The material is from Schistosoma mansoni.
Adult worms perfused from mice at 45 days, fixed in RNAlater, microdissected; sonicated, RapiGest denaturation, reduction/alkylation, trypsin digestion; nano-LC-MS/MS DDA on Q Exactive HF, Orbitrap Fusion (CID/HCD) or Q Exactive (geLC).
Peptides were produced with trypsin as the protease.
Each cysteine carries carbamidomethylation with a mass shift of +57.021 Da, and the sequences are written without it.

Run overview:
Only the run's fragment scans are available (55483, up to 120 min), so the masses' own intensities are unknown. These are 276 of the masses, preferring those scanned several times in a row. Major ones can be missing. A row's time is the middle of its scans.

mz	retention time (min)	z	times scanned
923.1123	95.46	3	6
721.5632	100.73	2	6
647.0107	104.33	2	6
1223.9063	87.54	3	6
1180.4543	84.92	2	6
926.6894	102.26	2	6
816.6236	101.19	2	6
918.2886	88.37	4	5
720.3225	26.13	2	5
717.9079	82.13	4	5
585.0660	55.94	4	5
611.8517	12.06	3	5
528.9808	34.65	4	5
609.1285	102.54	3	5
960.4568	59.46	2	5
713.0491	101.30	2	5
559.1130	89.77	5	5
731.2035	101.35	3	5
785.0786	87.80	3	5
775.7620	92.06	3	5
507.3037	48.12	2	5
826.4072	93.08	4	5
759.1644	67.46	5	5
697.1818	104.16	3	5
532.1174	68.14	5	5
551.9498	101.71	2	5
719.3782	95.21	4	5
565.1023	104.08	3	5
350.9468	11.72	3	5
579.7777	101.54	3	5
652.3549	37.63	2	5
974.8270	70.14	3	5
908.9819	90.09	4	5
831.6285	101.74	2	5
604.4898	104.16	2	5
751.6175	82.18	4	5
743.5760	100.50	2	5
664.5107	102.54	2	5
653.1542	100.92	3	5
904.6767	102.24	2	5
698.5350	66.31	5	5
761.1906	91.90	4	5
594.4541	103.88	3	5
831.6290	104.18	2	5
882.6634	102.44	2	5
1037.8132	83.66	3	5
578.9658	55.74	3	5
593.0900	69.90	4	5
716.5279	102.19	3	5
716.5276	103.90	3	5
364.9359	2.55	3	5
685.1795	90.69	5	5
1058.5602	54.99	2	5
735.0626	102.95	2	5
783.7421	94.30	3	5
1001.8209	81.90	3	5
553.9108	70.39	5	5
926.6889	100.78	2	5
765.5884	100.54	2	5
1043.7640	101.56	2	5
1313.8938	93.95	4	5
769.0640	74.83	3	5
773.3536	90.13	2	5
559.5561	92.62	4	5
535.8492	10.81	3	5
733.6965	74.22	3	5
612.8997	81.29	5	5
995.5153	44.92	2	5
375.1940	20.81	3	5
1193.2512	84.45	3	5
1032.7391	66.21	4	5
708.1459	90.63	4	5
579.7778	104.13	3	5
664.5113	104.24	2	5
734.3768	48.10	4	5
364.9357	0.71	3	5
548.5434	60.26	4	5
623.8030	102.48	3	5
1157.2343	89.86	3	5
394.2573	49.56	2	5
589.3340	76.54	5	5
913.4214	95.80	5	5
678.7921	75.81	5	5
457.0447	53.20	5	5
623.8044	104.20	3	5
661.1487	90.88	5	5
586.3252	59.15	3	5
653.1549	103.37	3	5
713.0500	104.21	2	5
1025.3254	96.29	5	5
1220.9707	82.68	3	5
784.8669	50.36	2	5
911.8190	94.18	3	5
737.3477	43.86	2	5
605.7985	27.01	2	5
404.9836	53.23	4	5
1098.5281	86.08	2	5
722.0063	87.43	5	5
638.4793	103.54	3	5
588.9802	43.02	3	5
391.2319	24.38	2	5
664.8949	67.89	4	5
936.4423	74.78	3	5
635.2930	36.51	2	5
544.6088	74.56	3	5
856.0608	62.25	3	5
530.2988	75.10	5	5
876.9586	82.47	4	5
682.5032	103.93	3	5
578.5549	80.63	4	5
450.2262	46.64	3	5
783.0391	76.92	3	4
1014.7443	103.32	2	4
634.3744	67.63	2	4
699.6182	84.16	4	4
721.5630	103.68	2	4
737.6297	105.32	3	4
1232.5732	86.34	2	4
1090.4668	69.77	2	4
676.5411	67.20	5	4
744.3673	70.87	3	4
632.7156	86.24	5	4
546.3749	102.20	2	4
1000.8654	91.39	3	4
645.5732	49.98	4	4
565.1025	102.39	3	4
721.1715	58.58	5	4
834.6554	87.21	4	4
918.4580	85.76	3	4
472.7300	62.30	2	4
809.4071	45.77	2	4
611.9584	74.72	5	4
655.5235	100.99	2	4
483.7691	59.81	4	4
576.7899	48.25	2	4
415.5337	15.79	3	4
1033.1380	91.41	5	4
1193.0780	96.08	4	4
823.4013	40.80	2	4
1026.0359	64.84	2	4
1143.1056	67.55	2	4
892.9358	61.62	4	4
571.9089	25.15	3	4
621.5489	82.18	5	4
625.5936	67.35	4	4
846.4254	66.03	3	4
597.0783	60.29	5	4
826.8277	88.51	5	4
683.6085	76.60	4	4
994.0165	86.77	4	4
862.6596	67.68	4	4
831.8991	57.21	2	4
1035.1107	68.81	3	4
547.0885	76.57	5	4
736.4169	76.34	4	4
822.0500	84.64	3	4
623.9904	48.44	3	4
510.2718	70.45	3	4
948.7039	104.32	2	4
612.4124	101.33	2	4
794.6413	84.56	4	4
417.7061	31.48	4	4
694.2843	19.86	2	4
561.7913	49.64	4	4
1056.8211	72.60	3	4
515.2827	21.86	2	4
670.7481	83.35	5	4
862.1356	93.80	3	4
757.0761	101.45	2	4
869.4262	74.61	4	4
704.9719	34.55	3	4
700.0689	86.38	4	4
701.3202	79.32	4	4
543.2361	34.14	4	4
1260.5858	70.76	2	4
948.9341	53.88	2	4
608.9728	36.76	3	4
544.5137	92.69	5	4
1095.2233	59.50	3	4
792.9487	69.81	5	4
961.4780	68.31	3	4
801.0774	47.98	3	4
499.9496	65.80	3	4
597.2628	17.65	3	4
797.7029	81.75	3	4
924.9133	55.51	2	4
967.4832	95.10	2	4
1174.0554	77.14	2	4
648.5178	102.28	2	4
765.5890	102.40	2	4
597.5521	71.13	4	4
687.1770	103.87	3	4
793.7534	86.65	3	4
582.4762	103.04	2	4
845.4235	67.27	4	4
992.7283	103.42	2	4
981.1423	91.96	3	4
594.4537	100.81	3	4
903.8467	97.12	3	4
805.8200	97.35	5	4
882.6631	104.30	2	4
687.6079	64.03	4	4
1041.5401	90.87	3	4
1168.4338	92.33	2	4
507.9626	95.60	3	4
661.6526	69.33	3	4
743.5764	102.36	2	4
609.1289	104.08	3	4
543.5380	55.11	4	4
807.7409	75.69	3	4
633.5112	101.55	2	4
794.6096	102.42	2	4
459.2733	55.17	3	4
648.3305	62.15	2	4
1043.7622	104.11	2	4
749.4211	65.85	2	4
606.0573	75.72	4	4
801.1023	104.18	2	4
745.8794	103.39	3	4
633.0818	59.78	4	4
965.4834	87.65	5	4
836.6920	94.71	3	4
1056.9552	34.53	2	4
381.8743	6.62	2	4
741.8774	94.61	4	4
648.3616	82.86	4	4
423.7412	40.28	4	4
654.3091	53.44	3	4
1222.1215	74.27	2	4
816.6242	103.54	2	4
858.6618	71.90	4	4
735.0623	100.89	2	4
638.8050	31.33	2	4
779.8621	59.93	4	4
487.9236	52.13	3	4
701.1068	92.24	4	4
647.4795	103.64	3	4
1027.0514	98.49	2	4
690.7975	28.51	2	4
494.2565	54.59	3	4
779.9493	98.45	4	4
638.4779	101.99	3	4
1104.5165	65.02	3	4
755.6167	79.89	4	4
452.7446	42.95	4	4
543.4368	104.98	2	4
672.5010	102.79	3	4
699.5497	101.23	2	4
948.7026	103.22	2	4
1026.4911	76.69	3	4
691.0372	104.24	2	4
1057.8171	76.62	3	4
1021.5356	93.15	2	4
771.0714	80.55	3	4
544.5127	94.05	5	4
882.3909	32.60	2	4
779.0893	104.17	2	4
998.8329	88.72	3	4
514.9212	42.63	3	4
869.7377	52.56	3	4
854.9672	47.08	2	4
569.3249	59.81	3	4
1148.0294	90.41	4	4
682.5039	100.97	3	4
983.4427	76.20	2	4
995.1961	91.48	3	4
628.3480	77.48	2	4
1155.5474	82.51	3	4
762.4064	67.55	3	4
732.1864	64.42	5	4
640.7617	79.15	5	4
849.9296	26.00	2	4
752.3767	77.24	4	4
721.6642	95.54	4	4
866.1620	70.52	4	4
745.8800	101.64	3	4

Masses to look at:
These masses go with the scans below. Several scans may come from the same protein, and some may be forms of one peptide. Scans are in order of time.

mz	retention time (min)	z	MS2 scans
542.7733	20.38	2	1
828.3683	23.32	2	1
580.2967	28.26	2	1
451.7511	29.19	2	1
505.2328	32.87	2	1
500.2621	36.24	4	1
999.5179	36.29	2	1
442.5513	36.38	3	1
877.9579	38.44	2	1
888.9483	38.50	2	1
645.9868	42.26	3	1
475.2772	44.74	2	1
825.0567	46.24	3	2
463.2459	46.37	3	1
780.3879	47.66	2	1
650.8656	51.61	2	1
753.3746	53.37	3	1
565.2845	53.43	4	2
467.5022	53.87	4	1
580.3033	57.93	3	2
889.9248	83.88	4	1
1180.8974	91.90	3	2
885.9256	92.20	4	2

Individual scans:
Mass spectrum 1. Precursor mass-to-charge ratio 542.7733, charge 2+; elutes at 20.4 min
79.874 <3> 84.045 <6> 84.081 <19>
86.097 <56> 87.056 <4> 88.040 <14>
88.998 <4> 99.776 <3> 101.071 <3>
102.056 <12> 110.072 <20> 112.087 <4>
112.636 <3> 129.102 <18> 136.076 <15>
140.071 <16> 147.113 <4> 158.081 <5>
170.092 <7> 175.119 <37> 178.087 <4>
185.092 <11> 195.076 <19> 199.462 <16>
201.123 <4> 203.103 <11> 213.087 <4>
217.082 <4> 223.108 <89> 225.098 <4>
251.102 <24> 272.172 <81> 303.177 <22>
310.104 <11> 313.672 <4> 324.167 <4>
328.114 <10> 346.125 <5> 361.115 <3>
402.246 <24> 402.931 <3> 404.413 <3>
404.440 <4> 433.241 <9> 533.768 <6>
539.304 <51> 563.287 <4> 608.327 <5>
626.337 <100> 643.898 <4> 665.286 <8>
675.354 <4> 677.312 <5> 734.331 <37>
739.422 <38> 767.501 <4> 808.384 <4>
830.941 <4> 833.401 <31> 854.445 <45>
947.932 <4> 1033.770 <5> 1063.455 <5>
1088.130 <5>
Plausible peptides:
#1 ETDLSHVQR (confidence 0.99)
Interpreted peaks:
626.337: y5+
86.097: L/I immonium
539.304: y4+
854.445: y7+
739.422: y6+
175.119: y1+
402.246: y3+
303.177: y2+
110.072: H immonium
88.040: D immonium
102.056: a1+
203.103: a2+
328.114: b3-H2O+
665.286: b6-H2O+
533.768: prec-H2O++
84.045: E-H2O immonium
346.125: b3+
608.327: y5-H2O+
213.087: b2-H2O+
324.167: int(SHV)
112.087: R-NH3 immonium
225.098: int(SH)
201.123: int(LS)
217.082: int(TD)
313.672: y5++
101.071: Q immonium

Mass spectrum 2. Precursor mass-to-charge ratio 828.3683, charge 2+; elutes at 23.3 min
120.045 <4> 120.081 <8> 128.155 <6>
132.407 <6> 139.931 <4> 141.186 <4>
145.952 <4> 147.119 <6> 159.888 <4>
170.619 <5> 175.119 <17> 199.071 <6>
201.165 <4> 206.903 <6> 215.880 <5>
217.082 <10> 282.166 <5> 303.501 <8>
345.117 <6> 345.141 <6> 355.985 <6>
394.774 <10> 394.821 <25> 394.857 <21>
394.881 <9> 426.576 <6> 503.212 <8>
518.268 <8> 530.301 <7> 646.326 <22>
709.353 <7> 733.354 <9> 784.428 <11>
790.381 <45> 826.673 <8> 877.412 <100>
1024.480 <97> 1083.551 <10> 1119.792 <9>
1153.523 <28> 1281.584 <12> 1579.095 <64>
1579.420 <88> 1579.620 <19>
Plausible peptides:
#1 ASSEQEFSGSGANTQR (confidence 0.99)
Interpreted peaks:
877.412: y9+
1024.480: y10+
790.381: y8+
1153.523: y11+
646.326: y6+
175.119: y1+
1281.584: y12+
217.082: int(SE)
733.354: y7+
518.268: y4+
503.212: b5+
120.081: F immonium
199.071: int(SE-H2O)
345.141: int(SEQ)

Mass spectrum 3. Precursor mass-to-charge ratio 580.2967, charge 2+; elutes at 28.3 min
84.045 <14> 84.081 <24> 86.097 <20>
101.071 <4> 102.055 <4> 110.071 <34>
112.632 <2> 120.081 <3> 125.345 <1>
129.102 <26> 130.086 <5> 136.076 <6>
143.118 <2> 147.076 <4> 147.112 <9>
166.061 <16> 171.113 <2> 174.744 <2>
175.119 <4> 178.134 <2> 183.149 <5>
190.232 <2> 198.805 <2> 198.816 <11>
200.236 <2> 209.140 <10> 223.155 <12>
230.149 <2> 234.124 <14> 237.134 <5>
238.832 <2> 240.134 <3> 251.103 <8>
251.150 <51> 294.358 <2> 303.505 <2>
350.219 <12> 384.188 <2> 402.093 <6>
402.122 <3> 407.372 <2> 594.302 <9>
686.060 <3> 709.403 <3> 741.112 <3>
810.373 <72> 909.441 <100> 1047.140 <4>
Plausible peptides:
#1 LHVSEFQGSR (confidence 0.90)
Interpreted peaks:
909.441: y8+
810.373: y7+
251.150: b2+
110.071: H immonium
86.097: L/I immonium
84.045: E-H2O immonium
223.155: a2+
350.219: b3+
209.140: int(HV-CO)
594.302: y5+
237.134: int(HV)
175.119: y1+
101.071: Q immonium
102.055: E immonium
120.081: F immonium

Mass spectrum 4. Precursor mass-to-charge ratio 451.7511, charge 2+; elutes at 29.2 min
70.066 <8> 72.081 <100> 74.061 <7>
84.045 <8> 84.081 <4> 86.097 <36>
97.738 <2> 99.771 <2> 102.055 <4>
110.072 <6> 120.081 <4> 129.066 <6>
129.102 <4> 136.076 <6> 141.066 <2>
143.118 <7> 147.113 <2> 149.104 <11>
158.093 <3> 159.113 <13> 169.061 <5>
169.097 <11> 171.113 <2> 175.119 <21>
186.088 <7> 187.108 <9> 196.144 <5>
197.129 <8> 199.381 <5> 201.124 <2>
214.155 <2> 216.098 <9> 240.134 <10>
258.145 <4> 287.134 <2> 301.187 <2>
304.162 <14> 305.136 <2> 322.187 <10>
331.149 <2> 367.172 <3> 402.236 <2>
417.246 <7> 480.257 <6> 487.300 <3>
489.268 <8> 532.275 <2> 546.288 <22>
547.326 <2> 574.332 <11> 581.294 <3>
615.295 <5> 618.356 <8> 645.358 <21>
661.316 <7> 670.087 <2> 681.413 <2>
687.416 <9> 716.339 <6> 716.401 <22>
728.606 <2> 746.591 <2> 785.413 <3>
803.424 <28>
Plausible peptides:
#1 KEVEEIR (confidence 0.98)
Interpreted peaks:
72.081: V immonium
86.097: L/I immonium
546.288: y4+
175.119: y1+
645.358: y5+
240.134: b2-H2O+
84.045: E-H2O immonium
417.246: y3+
615.295: b5+
258.145: b2+
102.055: E immonium
84.081: K-NH3 immonium
158.093: y1-NH3+
Probably co-isolated: HTQLADSLSTGPK (3+), giving y1+ 147.113, y3+ 301.187, b3+ 367.172, y4+ 402.236, b4+ 480.257, y5+ 489.268

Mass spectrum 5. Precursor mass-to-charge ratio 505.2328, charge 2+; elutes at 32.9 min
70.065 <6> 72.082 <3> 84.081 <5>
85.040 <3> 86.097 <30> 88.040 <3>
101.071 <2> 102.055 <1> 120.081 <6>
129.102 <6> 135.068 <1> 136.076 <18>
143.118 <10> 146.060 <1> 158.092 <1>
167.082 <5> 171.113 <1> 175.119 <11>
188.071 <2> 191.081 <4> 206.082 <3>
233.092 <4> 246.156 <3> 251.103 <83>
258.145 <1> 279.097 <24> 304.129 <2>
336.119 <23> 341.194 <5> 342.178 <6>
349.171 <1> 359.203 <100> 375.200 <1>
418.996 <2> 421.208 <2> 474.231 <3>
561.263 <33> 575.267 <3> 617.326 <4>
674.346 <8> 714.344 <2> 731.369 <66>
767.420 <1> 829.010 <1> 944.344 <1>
Plausible peptides:
#1 DYGISDPSR (confidence 0.99)
Interpreted peaks:
359.203: y3+
251.103: a2+
731.369: y7+
561.263: y5+
86.097: L/I immonium
279.097: b2+
336.119: b3+
136.076: Y immonium
175.119: y1+
143.118: int(GI-CO)
674.346: y6+
70.065: P immonium
342.178: y3-NH3+
341.194: y3-H2O+
88.040: a1+
474.231: y4+
421.208: int(YGIS)
714.344: y7-NH3+
258.145: int(GIS)
158.092: y1-NH3+
171.113: int(GI)

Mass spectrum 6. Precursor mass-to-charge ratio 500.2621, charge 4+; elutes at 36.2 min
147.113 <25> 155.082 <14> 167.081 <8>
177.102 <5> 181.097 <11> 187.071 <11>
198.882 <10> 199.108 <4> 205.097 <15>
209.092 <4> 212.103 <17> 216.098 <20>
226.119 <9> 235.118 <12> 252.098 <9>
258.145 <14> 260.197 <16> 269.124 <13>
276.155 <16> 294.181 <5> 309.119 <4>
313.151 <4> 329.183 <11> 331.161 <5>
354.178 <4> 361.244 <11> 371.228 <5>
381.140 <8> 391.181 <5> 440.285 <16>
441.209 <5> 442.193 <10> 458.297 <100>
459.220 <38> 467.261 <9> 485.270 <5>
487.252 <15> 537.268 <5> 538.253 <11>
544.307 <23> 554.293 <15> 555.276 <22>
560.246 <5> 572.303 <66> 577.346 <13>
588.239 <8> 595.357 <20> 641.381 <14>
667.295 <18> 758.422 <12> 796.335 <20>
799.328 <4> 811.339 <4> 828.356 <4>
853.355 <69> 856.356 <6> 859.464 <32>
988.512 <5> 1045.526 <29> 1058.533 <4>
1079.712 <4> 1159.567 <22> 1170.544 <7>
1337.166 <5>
Plausible peptides:
#1 DKSQIIGPNGETYHPTLK (confidence 0.99)
Interpreted peaks:
458.297: y4+
572.303: b5+
459.220: b4+
859.464: y7+
1045.526: y9+
147.113: y1+
544.307: a5+
555.276: b5-NH3+
1159.567: y10+
216.098: int(SQ)
595.357: y5+
212.103: int(PN)
260.197: y2+
440.285: y4-H2O+
554.293: b5-H2O+
155.082: int(GP)
577.346: y5-H2O+
269.124: int(GPN)
758.422: y6+
235.118: int(HP)
181.097: int(PT-H2O)
361.244: y3+
187.071: int(GE)
329.183: int(SQI)
442.193: b4-NH3+
226.119: b2-H2O+
988.512: y8+
441.209: b4-H2O+
331.161: b3+
199.108: int(PT)
313.151: b3-H2O+
Probably co-isolated: FGEEFDEK (2+), giving b2+ 205.097, y2+ 276.155, y3+ 391.181, y4+ 538.253, y5+ 667.295, y6+ 796.335, y7+ 853.355

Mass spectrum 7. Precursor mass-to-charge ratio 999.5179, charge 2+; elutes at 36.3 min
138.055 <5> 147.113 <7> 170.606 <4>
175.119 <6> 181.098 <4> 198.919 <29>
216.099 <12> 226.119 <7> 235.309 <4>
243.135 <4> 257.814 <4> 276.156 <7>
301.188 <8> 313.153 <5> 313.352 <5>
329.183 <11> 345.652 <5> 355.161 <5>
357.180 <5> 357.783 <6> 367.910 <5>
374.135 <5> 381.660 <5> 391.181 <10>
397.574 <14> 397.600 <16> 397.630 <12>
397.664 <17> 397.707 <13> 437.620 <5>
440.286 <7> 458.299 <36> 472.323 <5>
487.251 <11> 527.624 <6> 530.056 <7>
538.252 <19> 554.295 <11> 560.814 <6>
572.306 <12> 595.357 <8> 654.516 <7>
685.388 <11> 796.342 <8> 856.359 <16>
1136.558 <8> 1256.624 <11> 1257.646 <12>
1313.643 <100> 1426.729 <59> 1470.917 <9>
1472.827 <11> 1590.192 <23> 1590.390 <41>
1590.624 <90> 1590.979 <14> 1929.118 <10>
Same neutral mass as scan 6, at another charge and at about the same time. The peaks in common include that scan's b5+, y1+, y4+ and y5+.
Plausible peptides:
#1 DKSQIIGPNGETYHPTLK (confidence 0.90)
Interpreted peaks:
1313.643: y12+
1426.729: y13+
458.299: y4+
572.306: b5+
1256.624: y11+
685.388: b6+
329.183: int(SQI)
554.295: b5-H2O+
595.357: y5+
147.113: y1+
226.119: b2-H2O+
440.286: y4-H2O+
313.153: b3-H2O+

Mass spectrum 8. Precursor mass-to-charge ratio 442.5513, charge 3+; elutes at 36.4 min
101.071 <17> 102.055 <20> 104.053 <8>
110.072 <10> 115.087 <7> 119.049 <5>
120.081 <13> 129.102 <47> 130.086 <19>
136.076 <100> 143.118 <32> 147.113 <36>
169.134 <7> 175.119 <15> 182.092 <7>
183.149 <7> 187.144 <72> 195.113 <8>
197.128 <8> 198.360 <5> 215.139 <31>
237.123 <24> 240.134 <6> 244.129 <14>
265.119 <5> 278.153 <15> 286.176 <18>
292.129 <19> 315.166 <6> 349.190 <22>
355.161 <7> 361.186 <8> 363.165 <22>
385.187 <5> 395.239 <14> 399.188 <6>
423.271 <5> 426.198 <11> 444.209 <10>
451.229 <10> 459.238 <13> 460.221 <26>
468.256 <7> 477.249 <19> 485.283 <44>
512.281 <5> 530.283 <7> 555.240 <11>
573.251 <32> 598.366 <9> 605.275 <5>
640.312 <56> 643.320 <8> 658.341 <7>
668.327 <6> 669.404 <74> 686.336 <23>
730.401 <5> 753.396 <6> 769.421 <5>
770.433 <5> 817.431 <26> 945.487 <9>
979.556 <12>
Plausible peptides:
#1 KDAEELYQAMK (confidence 0.99)
Interpreted peaks:
136.076: Y immonium
640.312: y5+
129.102: y1-H2O+
147.113: y1+
573.251: b5+
460.221: y4-NH3+
686.336: b6+
349.190: y3+
363.165: int(YQA)
102.055: E immonium
130.086: y1-NH3+
477.249: y4+
101.071: Q immonium
278.153: y2+
244.129: b2+
459.238: y4-H2O+
555.240: b5-H2O+
426.198: b4-H2O+
444.209: b4+
104.053: M immonium
658.341: a6+
315.166: b3+
668.327: b6-H2O+
753.396: y6+

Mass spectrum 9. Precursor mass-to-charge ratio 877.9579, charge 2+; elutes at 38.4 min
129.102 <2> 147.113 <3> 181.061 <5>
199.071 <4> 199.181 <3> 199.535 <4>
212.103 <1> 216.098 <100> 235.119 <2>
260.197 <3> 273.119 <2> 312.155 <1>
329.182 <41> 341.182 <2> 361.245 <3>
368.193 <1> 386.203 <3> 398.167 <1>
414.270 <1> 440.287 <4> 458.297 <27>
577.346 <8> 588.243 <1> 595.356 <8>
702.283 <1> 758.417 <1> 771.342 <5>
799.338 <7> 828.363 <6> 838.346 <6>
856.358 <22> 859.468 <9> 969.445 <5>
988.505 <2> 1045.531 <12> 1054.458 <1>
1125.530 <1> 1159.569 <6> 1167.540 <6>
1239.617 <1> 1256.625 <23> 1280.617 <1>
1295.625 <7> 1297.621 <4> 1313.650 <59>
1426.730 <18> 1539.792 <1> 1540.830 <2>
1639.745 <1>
Compared with scan 6, the neutral mass is about 243.12 Da lighter. Shared peaks include scan 6's y3+, y4+, y5+, y6+, y7+, y8+, y9+ and y10+. Moved by the same mass: that scan's b4+ to 216.098 (b2+ here), b5+ to 329.182 (b3+ here).
Plausible peptides:
#1 SQIIGPNGETYHPTLK (confidence 0.99)
Interpreted peaks:
216.098: b2+
1313.650: y12+
329.182: b3+
458.297: y4+
1256.625: y11+
1426.730: y13+
1045.531: y9+
859.468: y7+
595.356: y5+
577.346: y5-H2O+
1295.625: y12-H2O+
1159.569: y10+
440.287: y4-H2O+
1297.621: b12+
199.071: b2-NH3+
361.245: y3+
147.113: y1+
260.197: y2+
129.102: y1-H2O+
988.505: y8+
235.119: int(HP)
212.103: int(PN)
758.417: y6+
398.167: int(PNGE)
312.155: b3-NH3+

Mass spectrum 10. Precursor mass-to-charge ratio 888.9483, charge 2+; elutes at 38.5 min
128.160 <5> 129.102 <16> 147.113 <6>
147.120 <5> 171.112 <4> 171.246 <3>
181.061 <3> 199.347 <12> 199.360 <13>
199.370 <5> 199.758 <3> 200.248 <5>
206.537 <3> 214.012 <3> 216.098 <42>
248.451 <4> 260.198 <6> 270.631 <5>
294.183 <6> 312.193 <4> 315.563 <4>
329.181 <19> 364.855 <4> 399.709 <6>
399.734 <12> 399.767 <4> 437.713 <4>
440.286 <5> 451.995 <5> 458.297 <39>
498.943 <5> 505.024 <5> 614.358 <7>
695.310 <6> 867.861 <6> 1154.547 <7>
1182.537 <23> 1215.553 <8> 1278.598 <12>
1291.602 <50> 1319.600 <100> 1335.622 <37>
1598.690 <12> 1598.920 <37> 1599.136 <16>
Relative to scan 9, this peptide measures about 21.98 Da heavier. The peaks in common include that scan's b2+, b3+, y1+, y2+ and y4+. Shifted by that mass: scan 9's b12+ to 1319.600, y11+ to 1278.598, y12+ to 1335.622.
Plausible peptides:
#1 SQIIGPNGETYHPTLK plus a sodium ion in place of a proton (+21.982 Da), site not determined (confidence 0.90)
Interpreted peaks:
1319.600: b12+
1291.602: a12+
216.098: b2+
458.297: y4+
1335.622: y12+
1182.537: b11+
329.181: b3+
129.102: y1-H2O+
1278.598: y11+
1154.547: a11+
147.113: y1+
260.198: y2+
294.183: int(PTL-H2O)
440.286: y4-H2O+
312.193: int(PTL)
171.112: int(IG)

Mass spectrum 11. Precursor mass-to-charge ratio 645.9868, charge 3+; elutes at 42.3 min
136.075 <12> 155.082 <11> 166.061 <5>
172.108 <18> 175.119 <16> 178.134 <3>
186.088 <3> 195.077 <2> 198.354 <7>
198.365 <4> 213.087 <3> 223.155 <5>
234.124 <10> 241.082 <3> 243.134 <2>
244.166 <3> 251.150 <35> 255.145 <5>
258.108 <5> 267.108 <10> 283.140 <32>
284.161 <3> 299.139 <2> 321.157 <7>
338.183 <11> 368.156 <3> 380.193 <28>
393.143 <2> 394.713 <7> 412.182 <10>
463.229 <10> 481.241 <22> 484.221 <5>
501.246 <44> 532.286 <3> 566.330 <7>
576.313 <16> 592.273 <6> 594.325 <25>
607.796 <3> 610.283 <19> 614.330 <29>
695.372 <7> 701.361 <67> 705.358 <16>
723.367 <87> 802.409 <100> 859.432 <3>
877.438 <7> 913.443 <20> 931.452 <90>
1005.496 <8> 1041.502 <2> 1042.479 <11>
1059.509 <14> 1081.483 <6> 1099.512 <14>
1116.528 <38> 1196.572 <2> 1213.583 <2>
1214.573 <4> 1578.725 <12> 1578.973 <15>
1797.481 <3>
Plausible peptides:
#1 LHETLEPGQETSLYYR (confidence 0.99)
Interpreted peaks:
802.409: y6+
931.452: y7+
723.367: b6+
701.361: y5+
501.246: y3+
1116.528: y9+
251.150: b2+
283.140: int(PGQ)
614.330: y4+
380.193: b3+
594.325: b5+
481.241: b4+
913.443: y7-H2O+
175.119: y1+
705.358: b6-H2O+
576.313: b5-H2O+
1099.512: y9-NH3+
1059.509: y8+
136.075: Y immonium
1042.479: y8-NH3+
338.183: y2+
155.082: int(PG)
412.182: int(EPGQ)
267.108: int(HE)
463.229: b4-H2O+
1005.496: b9+
321.157: y2-NH3+
566.330: a5+
695.372: a6+
877.438: b8+
258.108: int(QE)
223.155: a2+
484.221: y3-NH3+
186.088: int(GQ)
859.432: b8-H2O+
368.156: int(HET)
1041.502: y8-H2O+
1213.583: y10+
243.134: int(LE)

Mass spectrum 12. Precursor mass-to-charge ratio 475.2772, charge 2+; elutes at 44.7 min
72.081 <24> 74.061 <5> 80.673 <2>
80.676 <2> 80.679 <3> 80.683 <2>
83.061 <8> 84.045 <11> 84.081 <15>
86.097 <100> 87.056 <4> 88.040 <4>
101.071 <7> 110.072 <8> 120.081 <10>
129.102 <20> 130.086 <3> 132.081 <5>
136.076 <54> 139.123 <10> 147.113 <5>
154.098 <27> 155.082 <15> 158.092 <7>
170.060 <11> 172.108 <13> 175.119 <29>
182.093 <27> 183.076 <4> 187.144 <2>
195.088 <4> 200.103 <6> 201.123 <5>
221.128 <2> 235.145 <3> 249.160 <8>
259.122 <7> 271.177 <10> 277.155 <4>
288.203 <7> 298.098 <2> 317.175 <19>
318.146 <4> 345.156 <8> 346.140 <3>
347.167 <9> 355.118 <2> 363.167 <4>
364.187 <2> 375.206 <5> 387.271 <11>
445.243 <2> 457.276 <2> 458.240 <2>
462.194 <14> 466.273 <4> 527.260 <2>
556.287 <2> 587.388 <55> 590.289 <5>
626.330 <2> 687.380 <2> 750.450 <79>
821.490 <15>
Plausible peptides:
#1 QAYLSVLR (confidence 0.99)
Interpreted peaks:
86.097: L/I immonium
750.450: y6+
587.388: y5+
136.076: Y immonium
175.119: y1+
182.093: b2-H2O+
72.081: V immonium
821.490: y7+
172.108: a2+
84.045: Q-NH3 immonium
387.271: y3+
271.177: y2-NH3+
345.156: b3-H2O+
249.160: int(YL-CO)
158.092: y1-NH3+
288.203: y2+
101.071: a1+
200.103: b2+
201.123: int(LS)
183.076: b2-NH3+
277.155: int(YL)
466.273: prec-H2O++
363.167: b3+
346.140: b3-NH3+
457.276: y4-NH3+
458.240: b4-H2O+
364.187: int(YLS)

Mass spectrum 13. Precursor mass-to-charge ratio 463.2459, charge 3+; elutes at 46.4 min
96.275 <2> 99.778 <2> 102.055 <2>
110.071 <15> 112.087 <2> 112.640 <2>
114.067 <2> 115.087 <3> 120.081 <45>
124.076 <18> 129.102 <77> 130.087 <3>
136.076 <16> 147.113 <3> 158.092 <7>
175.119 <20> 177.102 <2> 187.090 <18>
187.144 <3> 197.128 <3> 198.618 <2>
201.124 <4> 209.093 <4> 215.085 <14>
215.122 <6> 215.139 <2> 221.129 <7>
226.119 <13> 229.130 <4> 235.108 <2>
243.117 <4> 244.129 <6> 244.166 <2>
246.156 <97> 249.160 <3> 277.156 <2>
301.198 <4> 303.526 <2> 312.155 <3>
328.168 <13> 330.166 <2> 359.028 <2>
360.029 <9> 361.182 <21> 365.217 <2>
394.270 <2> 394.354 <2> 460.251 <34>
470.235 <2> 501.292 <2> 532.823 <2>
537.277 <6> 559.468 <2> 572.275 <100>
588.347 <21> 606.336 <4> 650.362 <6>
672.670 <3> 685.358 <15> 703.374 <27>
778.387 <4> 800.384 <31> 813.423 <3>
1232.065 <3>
Plausible peptides:
#1 M(ox)LLTD(-h2o)IDKVDAR (confidence 0.45)
#2 M(ox)LLTDID(-h2o)KVDAR (confidence 0.35)
#3 something else (confidence 0.20)
Interpreted peaks (first sequence):
572.275: b5+
246.156: y2+
460.251: y4+
800.384: b7+
703.374: y6+
361.182: y3+
588.347: y5+
175.119: y1+
685.358: b6+
158.092: y1-NH3+
244.129: int(DK)
229.130: y2-NH3+
243.117: b2-H2O+
312.155: int(LTD(-h2o))
197.128: b2-CH4SO+
187.144: int(LT-CO)
112.087: R-NH3 immonium
215.139: int(LT)

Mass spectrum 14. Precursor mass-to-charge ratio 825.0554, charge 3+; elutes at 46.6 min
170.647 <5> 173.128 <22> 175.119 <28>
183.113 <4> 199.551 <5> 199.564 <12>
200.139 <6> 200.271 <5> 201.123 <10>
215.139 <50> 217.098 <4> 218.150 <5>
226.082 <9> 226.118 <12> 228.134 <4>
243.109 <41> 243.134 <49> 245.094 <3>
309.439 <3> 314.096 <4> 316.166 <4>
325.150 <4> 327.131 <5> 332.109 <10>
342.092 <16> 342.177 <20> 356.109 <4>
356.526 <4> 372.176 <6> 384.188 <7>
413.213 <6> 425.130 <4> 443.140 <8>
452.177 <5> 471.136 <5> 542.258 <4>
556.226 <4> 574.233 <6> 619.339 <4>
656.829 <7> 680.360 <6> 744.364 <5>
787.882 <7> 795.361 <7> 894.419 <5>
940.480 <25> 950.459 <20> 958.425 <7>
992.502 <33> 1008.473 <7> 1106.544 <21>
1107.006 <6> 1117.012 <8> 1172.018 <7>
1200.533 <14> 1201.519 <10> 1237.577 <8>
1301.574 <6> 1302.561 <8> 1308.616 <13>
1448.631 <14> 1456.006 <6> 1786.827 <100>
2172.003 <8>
Plausible peptides:
#1 LEESDIPDFDRSEPVGTGQPER (confidence 0.90)
Interpreted peaks:
1786.827: b16+
215.139: a2+
243.134: b2+
175.119: y1+
940.480: y9+
950.459: y17++
226.118: int(QP)
332.109: int(ESD)
787.882: y14++
1172.018: y21-NH3++
656.829: y12++
384.188: y3-NH3+
372.176: b3+
574.233: b5+
1107.006: y20-H2O++
413.213: y8-H2O++
744.364: y7+
314.096: int(ESD-H2O)
556.226: b5-H2O+

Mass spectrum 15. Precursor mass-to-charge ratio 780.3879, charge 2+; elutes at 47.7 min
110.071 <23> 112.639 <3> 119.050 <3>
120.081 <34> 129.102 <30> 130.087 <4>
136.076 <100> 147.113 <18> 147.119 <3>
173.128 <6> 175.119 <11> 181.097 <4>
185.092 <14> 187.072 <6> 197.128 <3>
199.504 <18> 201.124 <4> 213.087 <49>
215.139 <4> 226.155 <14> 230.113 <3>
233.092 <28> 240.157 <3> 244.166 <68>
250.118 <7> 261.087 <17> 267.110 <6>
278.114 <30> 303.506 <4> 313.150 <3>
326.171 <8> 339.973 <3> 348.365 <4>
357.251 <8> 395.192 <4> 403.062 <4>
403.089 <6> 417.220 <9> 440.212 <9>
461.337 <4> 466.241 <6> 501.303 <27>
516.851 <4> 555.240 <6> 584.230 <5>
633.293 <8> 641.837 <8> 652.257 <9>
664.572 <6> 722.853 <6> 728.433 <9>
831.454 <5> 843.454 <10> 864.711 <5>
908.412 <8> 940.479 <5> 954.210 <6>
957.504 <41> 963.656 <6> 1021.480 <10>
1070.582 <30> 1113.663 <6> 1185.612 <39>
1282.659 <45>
Plausible peptides:
#1 YNPDINDNLGSLPK (confidence 0.99)
Interpreted peaks:
136.076: Y immonium
244.166: y2+
213.087: int(PD)
1282.659: y12+
957.504: y9+
1185.612: y11+
278.114: b2+
1070.582: y10+
129.102: y1-H2O+
501.303: y5+
147.113: y1+
261.087: b2-NH3+
185.092: int(PD-CO)
226.155: y2-H2O+
843.454: y8+
440.212: int(NPDI)
728.433: y7+
641.837: y12++
357.251: y3+
326.171: int(PDI)
250.118: a2+
555.240: int(PDIND)
173.128: int(SL-CO)
940.479: y9-NH3+
130.087: y1-NH3+
201.124: int(SL)

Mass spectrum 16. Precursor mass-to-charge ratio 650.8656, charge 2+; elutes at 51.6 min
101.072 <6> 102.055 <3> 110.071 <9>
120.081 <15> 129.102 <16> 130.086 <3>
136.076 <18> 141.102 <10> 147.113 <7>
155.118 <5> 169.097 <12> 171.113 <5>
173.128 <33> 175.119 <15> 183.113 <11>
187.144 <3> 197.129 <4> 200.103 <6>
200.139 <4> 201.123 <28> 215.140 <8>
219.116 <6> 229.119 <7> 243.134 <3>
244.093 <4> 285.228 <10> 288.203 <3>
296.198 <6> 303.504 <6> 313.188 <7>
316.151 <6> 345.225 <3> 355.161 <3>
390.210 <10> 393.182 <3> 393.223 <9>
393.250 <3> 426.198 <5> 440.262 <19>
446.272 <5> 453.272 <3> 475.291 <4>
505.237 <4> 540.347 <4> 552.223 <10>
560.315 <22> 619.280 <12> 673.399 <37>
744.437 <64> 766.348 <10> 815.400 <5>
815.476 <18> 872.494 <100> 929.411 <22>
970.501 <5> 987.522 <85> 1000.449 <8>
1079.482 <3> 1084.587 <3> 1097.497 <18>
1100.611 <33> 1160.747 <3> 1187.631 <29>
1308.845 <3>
Plausible peptides:
#1 ISLDGAALNTGLR (confidence 0.99)
Interpreted peaks:
872.494: y9+
987.522: y10+
744.437: y7+
673.399: y6+
173.128: a2+
1100.611: y11+
1187.631: y12+
201.123: b2+
560.315: y5+
815.476: y8+
175.119: y1+
183.113: b2-H2O+
313.188: int(GAAL)
229.119: int(LD)
200.103: int(GAA)
316.151: int(SLD)
296.198: b3-H2O+
171.113: int(GL)
446.272: y4+
970.501: y10-NH3+
244.093: int(DGA)
345.225: y3+
288.203: y2+
Probably co-isolated: VKNVVITVPAYFNDSQR (3+), giving y3+ 390.210, y4+ 505.237, b5+ 540.347, y5+ 619.280, y6+ 766.348, y7+ 929.411, y8+ 1000.449, y9+ 1097.497

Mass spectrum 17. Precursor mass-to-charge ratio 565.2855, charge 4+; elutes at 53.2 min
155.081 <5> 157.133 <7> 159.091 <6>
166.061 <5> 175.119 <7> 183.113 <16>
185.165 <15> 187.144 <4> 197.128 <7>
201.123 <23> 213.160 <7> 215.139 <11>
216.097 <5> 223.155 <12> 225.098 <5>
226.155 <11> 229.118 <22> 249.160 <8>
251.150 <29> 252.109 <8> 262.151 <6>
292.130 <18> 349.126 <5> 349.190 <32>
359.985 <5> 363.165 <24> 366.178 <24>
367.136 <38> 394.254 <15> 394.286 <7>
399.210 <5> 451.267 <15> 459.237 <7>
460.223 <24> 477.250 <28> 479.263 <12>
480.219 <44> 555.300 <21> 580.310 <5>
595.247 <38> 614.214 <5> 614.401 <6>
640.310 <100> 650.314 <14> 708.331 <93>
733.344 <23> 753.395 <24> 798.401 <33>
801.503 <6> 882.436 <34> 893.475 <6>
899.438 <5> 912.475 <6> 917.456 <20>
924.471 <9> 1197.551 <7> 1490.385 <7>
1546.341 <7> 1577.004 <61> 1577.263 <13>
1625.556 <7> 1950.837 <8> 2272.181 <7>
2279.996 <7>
Relative to scan 8, the neutral mass is about 932.48 Da heavier. Shared peaks include scan 8's y3+, y4+, y5+ and y6+.
Plausible peptides:
#1 IDLHNDPKKDAEELYQAMK (confidence 0.99)
Interpreted peaks:
640.310: y5+
708.331: b6+
480.219: int(DLHN)
367.136: int(HND)
882.436: y7+
349.190: y3+
477.250: y4+
460.223: y4-NH3+
753.395: y6+
363.165: int(YQA)
366.178: int(DLH)
201.123: a2+
229.118: b2+
451.267: a4+
479.263: b4+
1197.551: y10+
459.237: y4-H2O+

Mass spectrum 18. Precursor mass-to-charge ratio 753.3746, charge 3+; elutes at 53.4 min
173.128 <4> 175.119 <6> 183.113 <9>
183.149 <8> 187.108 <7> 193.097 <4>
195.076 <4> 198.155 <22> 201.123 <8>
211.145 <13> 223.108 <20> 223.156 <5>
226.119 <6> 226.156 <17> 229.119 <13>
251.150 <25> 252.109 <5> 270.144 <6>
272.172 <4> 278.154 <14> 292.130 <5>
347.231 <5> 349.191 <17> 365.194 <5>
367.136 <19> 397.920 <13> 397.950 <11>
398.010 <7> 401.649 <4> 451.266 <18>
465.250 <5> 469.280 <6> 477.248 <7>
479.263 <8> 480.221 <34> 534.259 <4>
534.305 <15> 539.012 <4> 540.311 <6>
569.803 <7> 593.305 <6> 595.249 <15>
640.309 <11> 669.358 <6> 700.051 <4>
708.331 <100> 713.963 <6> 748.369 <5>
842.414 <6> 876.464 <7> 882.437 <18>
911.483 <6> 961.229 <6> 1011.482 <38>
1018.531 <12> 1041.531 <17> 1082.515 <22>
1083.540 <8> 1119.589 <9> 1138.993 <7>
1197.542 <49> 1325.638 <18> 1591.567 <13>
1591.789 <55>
The same neutral mass as scan 17, in a different charge state and at about the same time. Shared peaks include scan 17's b2+, b4+, b6+, y3+, y4+, y5+, y7+ and y10+.
Plausible peptides:
#1 IDLHNDPKKDAEELYQAMK (confidence 0.99)
Interpreted peaks:
708.331: b6+
1197.542: y10+
1011.482: y8+
480.221: int(DLHN)
1082.515: y9+
367.136: int(HND)
451.266: a4+
1325.638: y11+
882.437: y7+
349.191: y3+
278.154: y2+
229.119: b2+
640.309: y5+
479.263: b4+
201.123: a2+
477.248: y4+
593.305: b5+
469.280: int(DPKK)
540.311: int(PKKDA)
669.358: int(PKKDAE)
365.194: int(LHN)
534.259: int(ELYQ)

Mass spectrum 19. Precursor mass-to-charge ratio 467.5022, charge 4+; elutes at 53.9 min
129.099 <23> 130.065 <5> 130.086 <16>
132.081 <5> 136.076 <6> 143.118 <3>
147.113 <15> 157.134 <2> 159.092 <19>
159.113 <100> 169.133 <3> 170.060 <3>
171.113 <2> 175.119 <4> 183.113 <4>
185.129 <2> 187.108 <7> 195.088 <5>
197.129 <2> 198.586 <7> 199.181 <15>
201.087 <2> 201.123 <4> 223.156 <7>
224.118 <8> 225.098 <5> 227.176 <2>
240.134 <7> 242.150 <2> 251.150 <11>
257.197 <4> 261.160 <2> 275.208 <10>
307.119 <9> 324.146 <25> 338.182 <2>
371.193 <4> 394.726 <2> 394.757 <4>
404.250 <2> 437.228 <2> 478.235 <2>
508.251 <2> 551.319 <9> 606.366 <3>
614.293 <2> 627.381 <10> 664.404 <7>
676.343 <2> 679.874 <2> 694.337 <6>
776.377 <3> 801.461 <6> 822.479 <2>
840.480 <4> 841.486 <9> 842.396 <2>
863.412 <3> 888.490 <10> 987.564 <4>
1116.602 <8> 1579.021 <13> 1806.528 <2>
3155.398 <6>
Plausible peptides:
#1 SVWHLQEVSHLFEKK (confidence 0.99)
Interpreted peaks:
159.113: a2+
324.146: int(WH)
159.092: W immonium
130.086: y1-NH3+
147.113: y1+
251.150: int(HL)
888.490: y7+
275.208: y2+
551.319: y4+
1116.602: y9+
664.404: y5+
223.156: int(HL-CO)
187.108: b2+
801.461: y6+
225.098: int(SH)
257.197: y2-H2O+
987.564: y8+
371.193: int(LQE)
863.412: b7-NH3+
338.182: int(SHL)
261.160: int(LF)
437.228: int(WHL)
508.251: int(HLQE)
242.150: int(LQ)
404.250: y3+

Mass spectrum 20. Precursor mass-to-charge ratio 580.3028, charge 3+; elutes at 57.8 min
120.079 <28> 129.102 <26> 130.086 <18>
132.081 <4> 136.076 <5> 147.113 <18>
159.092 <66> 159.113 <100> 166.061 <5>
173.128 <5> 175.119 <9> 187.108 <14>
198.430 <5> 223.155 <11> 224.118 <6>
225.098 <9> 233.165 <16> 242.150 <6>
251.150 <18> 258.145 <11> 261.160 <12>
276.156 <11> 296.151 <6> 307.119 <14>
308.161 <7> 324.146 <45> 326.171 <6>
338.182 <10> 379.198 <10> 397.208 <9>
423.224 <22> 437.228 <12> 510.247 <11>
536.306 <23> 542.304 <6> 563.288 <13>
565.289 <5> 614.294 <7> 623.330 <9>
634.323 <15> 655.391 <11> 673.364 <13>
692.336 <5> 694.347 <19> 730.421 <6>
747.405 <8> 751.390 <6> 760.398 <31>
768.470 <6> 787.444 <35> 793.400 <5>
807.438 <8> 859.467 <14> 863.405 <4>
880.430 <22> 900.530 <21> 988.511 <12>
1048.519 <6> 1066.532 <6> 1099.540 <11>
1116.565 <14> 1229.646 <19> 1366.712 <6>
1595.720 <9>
Relative to scan 19, this peptide measures about 128.09 Da lighter. Shared peaks include scan 19's b2+ and y1+. Moved by the same mass: that scan's y3+ to 276.156 (y2+ here), y4+ to 423.224 (y3+ here), y5+ to 536.306 (y4+ here), y6+ to 673.364 (y5+ here), y7+ to 760.398 (y6+ here).
Plausible peptides:
#1 SVWHLQEVSHLFEK (confidence 0.99)
Interpreted peaks:
159.113: a2+
159.092: W immonium
324.146: int(WH)
760.398: y6+
120.079: F immonium
129.102: y1-H2O+
536.306: y4+
423.224: y3+
880.430: b7+
1229.646: y10+
130.086: y1-NH3+
147.113: y1+
251.150: int(HL)
233.165: int(LF-CO)
187.108: b2+
1116.565: y9+
859.467: y7+
673.364: y5+
261.160: int(LF)
437.228: int(WHL)
988.511: y8+
1099.540: y9-NH3+
510.247: b4+
258.145: y2-H2O+
276.156: y2+
223.155: int(HL-CO)
338.182: int(SHL)
623.330: b5+
225.098: int(SH)
751.390: b6+
1048.519: b9-H2O+
1066.532: b9+
1366.712: y11+
296.151: int(WH-CO)
242.150: int(LQ)
565.289: int(WHLQ)
863.405: b7-NH3+

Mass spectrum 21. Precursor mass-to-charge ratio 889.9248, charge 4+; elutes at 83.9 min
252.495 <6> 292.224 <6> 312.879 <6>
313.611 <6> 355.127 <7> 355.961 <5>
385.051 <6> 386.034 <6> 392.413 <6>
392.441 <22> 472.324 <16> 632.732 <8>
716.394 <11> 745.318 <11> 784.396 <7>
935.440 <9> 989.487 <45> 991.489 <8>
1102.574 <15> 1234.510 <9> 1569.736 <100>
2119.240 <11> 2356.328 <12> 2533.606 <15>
Plausible peptides:
#1 SVVDM(ox)SQVEQDVEILWDAGEAHLGTDEDAIIR (confidence 0.60)
#2 something else (confidence 0.40)
Interpreted peaks:
1569.736: y28-H2O++
989.487: y9+
472.324: y4+
1102.574: y10+
745.318: b7-H2O+
716.394: y6+
1234.510: b11+
991.489: y18++
784.396: y15++

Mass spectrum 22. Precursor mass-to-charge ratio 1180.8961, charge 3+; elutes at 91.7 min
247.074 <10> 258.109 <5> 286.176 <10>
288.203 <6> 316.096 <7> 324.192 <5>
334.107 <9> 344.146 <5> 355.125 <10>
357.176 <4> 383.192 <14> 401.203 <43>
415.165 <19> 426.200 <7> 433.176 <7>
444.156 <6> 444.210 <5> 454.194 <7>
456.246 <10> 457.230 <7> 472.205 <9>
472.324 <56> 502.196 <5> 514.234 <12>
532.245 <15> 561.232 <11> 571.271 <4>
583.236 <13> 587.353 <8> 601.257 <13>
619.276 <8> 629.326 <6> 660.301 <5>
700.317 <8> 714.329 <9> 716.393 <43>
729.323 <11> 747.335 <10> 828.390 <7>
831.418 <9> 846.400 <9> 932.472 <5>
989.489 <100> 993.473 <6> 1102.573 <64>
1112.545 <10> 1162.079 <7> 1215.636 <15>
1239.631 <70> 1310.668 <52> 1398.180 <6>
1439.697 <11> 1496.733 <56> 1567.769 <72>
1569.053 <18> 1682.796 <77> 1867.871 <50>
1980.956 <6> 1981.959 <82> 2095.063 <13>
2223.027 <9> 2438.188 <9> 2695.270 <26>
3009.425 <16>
Plausible peptides:
#1 SVVDMSQVEQDVEILWDAGEAHLGTDEDAIIR (confidence 0.99)
Interpreted peaks:
989.489: y9+
1981.959: y18+
1682.796: y16+
1567.769: y15+
1239.631: y11+
1102.573: y10+
472.324: y4+
1496.733: y14+
1310.668: y12+
716.393: y6+
401.203: b4+
2695.270: y24+
3009.425: y27+
532.245: b5+
383.192: b4-H2O+
514.234: b5-H2O+
729.323: b7-H2O+
747.335: b7+
1112.545: y20++
286.176: b3+
247.074: int(DM)
846.400: b8+
2438.188: y22+
334.107: int(DMS)
472.205: int(VEQD)
831.418: y7+
619.276: b6+
587.353: y5+
433.176: int(VDMS)
1162.079: y21++
457.230: int(DVEI)
828.390: b8-H2O+
316.096: int(DMS-H2O)
288.203: y2+
932.472: y8+
344.146: int(DVE)
444.210: int(SQVE)
258.109: int(EQ)
357.176: int(QVE)

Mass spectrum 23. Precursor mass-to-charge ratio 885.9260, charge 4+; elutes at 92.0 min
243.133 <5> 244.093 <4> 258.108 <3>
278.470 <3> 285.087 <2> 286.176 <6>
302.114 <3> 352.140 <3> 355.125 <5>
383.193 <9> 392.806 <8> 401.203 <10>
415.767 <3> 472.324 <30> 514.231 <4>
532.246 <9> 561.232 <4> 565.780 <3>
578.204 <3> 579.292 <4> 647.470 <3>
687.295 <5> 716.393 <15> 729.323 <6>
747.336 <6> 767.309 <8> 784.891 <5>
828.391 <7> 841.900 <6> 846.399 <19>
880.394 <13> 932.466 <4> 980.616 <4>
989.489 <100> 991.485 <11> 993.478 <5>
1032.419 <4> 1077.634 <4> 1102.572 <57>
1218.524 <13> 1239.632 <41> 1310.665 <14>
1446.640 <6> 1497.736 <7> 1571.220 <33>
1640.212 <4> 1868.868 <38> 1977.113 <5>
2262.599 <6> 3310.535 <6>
The same neutral mass as scan 22, at another charge and at about the same time. Recurring here: scan 22's b8+, y4+, y6+, y8+, y9+, y10+, y11+ and y12+.
Plausible peptides:
#1 SVVDMSQVEQDVEILWDAGEAHLGTDEDAIIR (confidence 0.99)
Interpreted peaks:
989.489: y9+
1102.572: y10+
1239.632: y11+
1868.868: y17+
472.324: y4+
846.399: b8+
716.393: y6+
1310.665: y12+
1218.524: b11+
991.485: y18++
401.203: b4+
383.193: b4-H2O+
532.246: b5+
828.391: b8-H2O+
1446.640: b13+
841.900: y16++
729.323: b7-H2O+
286.176: b3+
747.336: b7+
243.133: int(EI)
932.466: y8+
514.231: b5-H2O+
244.093: int(QD)
302.114: int(WD)
258.108: int(EQ)

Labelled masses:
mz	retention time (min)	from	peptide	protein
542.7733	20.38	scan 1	ETDLSHVQR	Hemoglobinase (P09841) (or a close relative)
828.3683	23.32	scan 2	ASSEQEFSGSGANTQR	J domain-containing protein (A0A5K4FCI7)
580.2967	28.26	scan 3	LHVSEFQGSR	a variant or close relative of Hemoglobinase (P09841)
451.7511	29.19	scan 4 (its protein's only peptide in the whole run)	KEVEEIR	Meiosis-specific nuclear structural protein 1 (A0A3Q0KH68) (rests on one peptide)
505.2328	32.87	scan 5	DYGISDPSR	Annexin (A0A3Q0KHN3)
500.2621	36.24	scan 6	DKSQIIGPNGETYHPTLK	Annexin (A0A3Q0KHN3)
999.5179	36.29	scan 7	DKSQIIGPNGETYHPTLK	Annexin (A0A3Q0KHN3)
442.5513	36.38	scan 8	KDAEELYQAMK	Annexin (A0A3Q0KHN3)
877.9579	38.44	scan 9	SQIIGPNGETYHPTLK	Annexin (A0A3Q0KHN3)
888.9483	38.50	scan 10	SQIIGPNGETYHPTLK and a sodium ion in place of a proton (+21.982 Da), position not fixed by the fragments	Annexin (A0A3Q0KHN3)
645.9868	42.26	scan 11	LHETLEPGQETSLYYR	Translocon-associated protein subunit alpha (A0A146MID7)
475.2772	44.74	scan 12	QAYLSVLR	Annexin (A0A3Q0KHN3)
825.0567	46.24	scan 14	LEESDIPDFDRSEPVGTGQPER	J domain-containing protein (A0A5K4FCI7)
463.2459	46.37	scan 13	M(ox)LLTD(-h2o)IDKVDAR (site uncertain)	Annexin (A0A3Q0KHN3)
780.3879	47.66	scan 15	YNPDINDNLGSLPK	Cell polarity protein (A0A3Q0KJY9)
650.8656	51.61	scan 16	ISLDGAALNTGLR	Cell polarity protein (A0A3Q0KJY9)
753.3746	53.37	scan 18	IDLHNDPKKDAEELYQAMK	Annexin (A0A3Q0KHN3)
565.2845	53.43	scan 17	IDLHNDPKKDAEELYQAMK	Annexin (A0A3Q0KHN3)
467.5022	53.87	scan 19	SVWHLQEVSHLFEKK	Annexin (A0A3Q0KHN3)
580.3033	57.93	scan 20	SVWHLQEVSHLFEK	Annexin (A0A3Q0KHN3)
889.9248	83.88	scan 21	SVVDM(ox)SQVEQDVEILWDAGEAHLGTDEDAIIR (uncertain)	Annexin (A0A3Q0KHN3), if the peptide is right
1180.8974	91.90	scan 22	SVVDMSQVEQDVEILWDAGEAHLGTDEDAIIR	Annexin (A0A3Q0KHN3)
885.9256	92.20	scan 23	SVVDMSQVEQDVEILWDAGEAHLGTDEDAIIR	Annexin (A0A3Q0KHN3)

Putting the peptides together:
- Scans 1 and 3: 2 peptides of Hemoglobinase (P09841) or of its close relatives.
- Scans 2 and 14: 2 peptides of J domain-containing protein (A0A5K4FCI7). These scans cover residues 864-885 and 1186-1201 of its 2737 residues.
- Scans 5, 6, 7, 8, 9, 10, 12, 13, 17, 18, 19, 20, 22 and 23: 10 peptides of Annexin (A0A3Q0KHN3). These scans cover residues 4-40, 94-105, 138-154, 198-229 and 235-249 of its 354 residues. Scan 21 may belong here too.
- Scans 15 and 16: 2 peptides of Cell polarity protein (A0A3Q0KJY9). These scans cover residues 1145-1158 and 1252-1264 of its 1481 residues.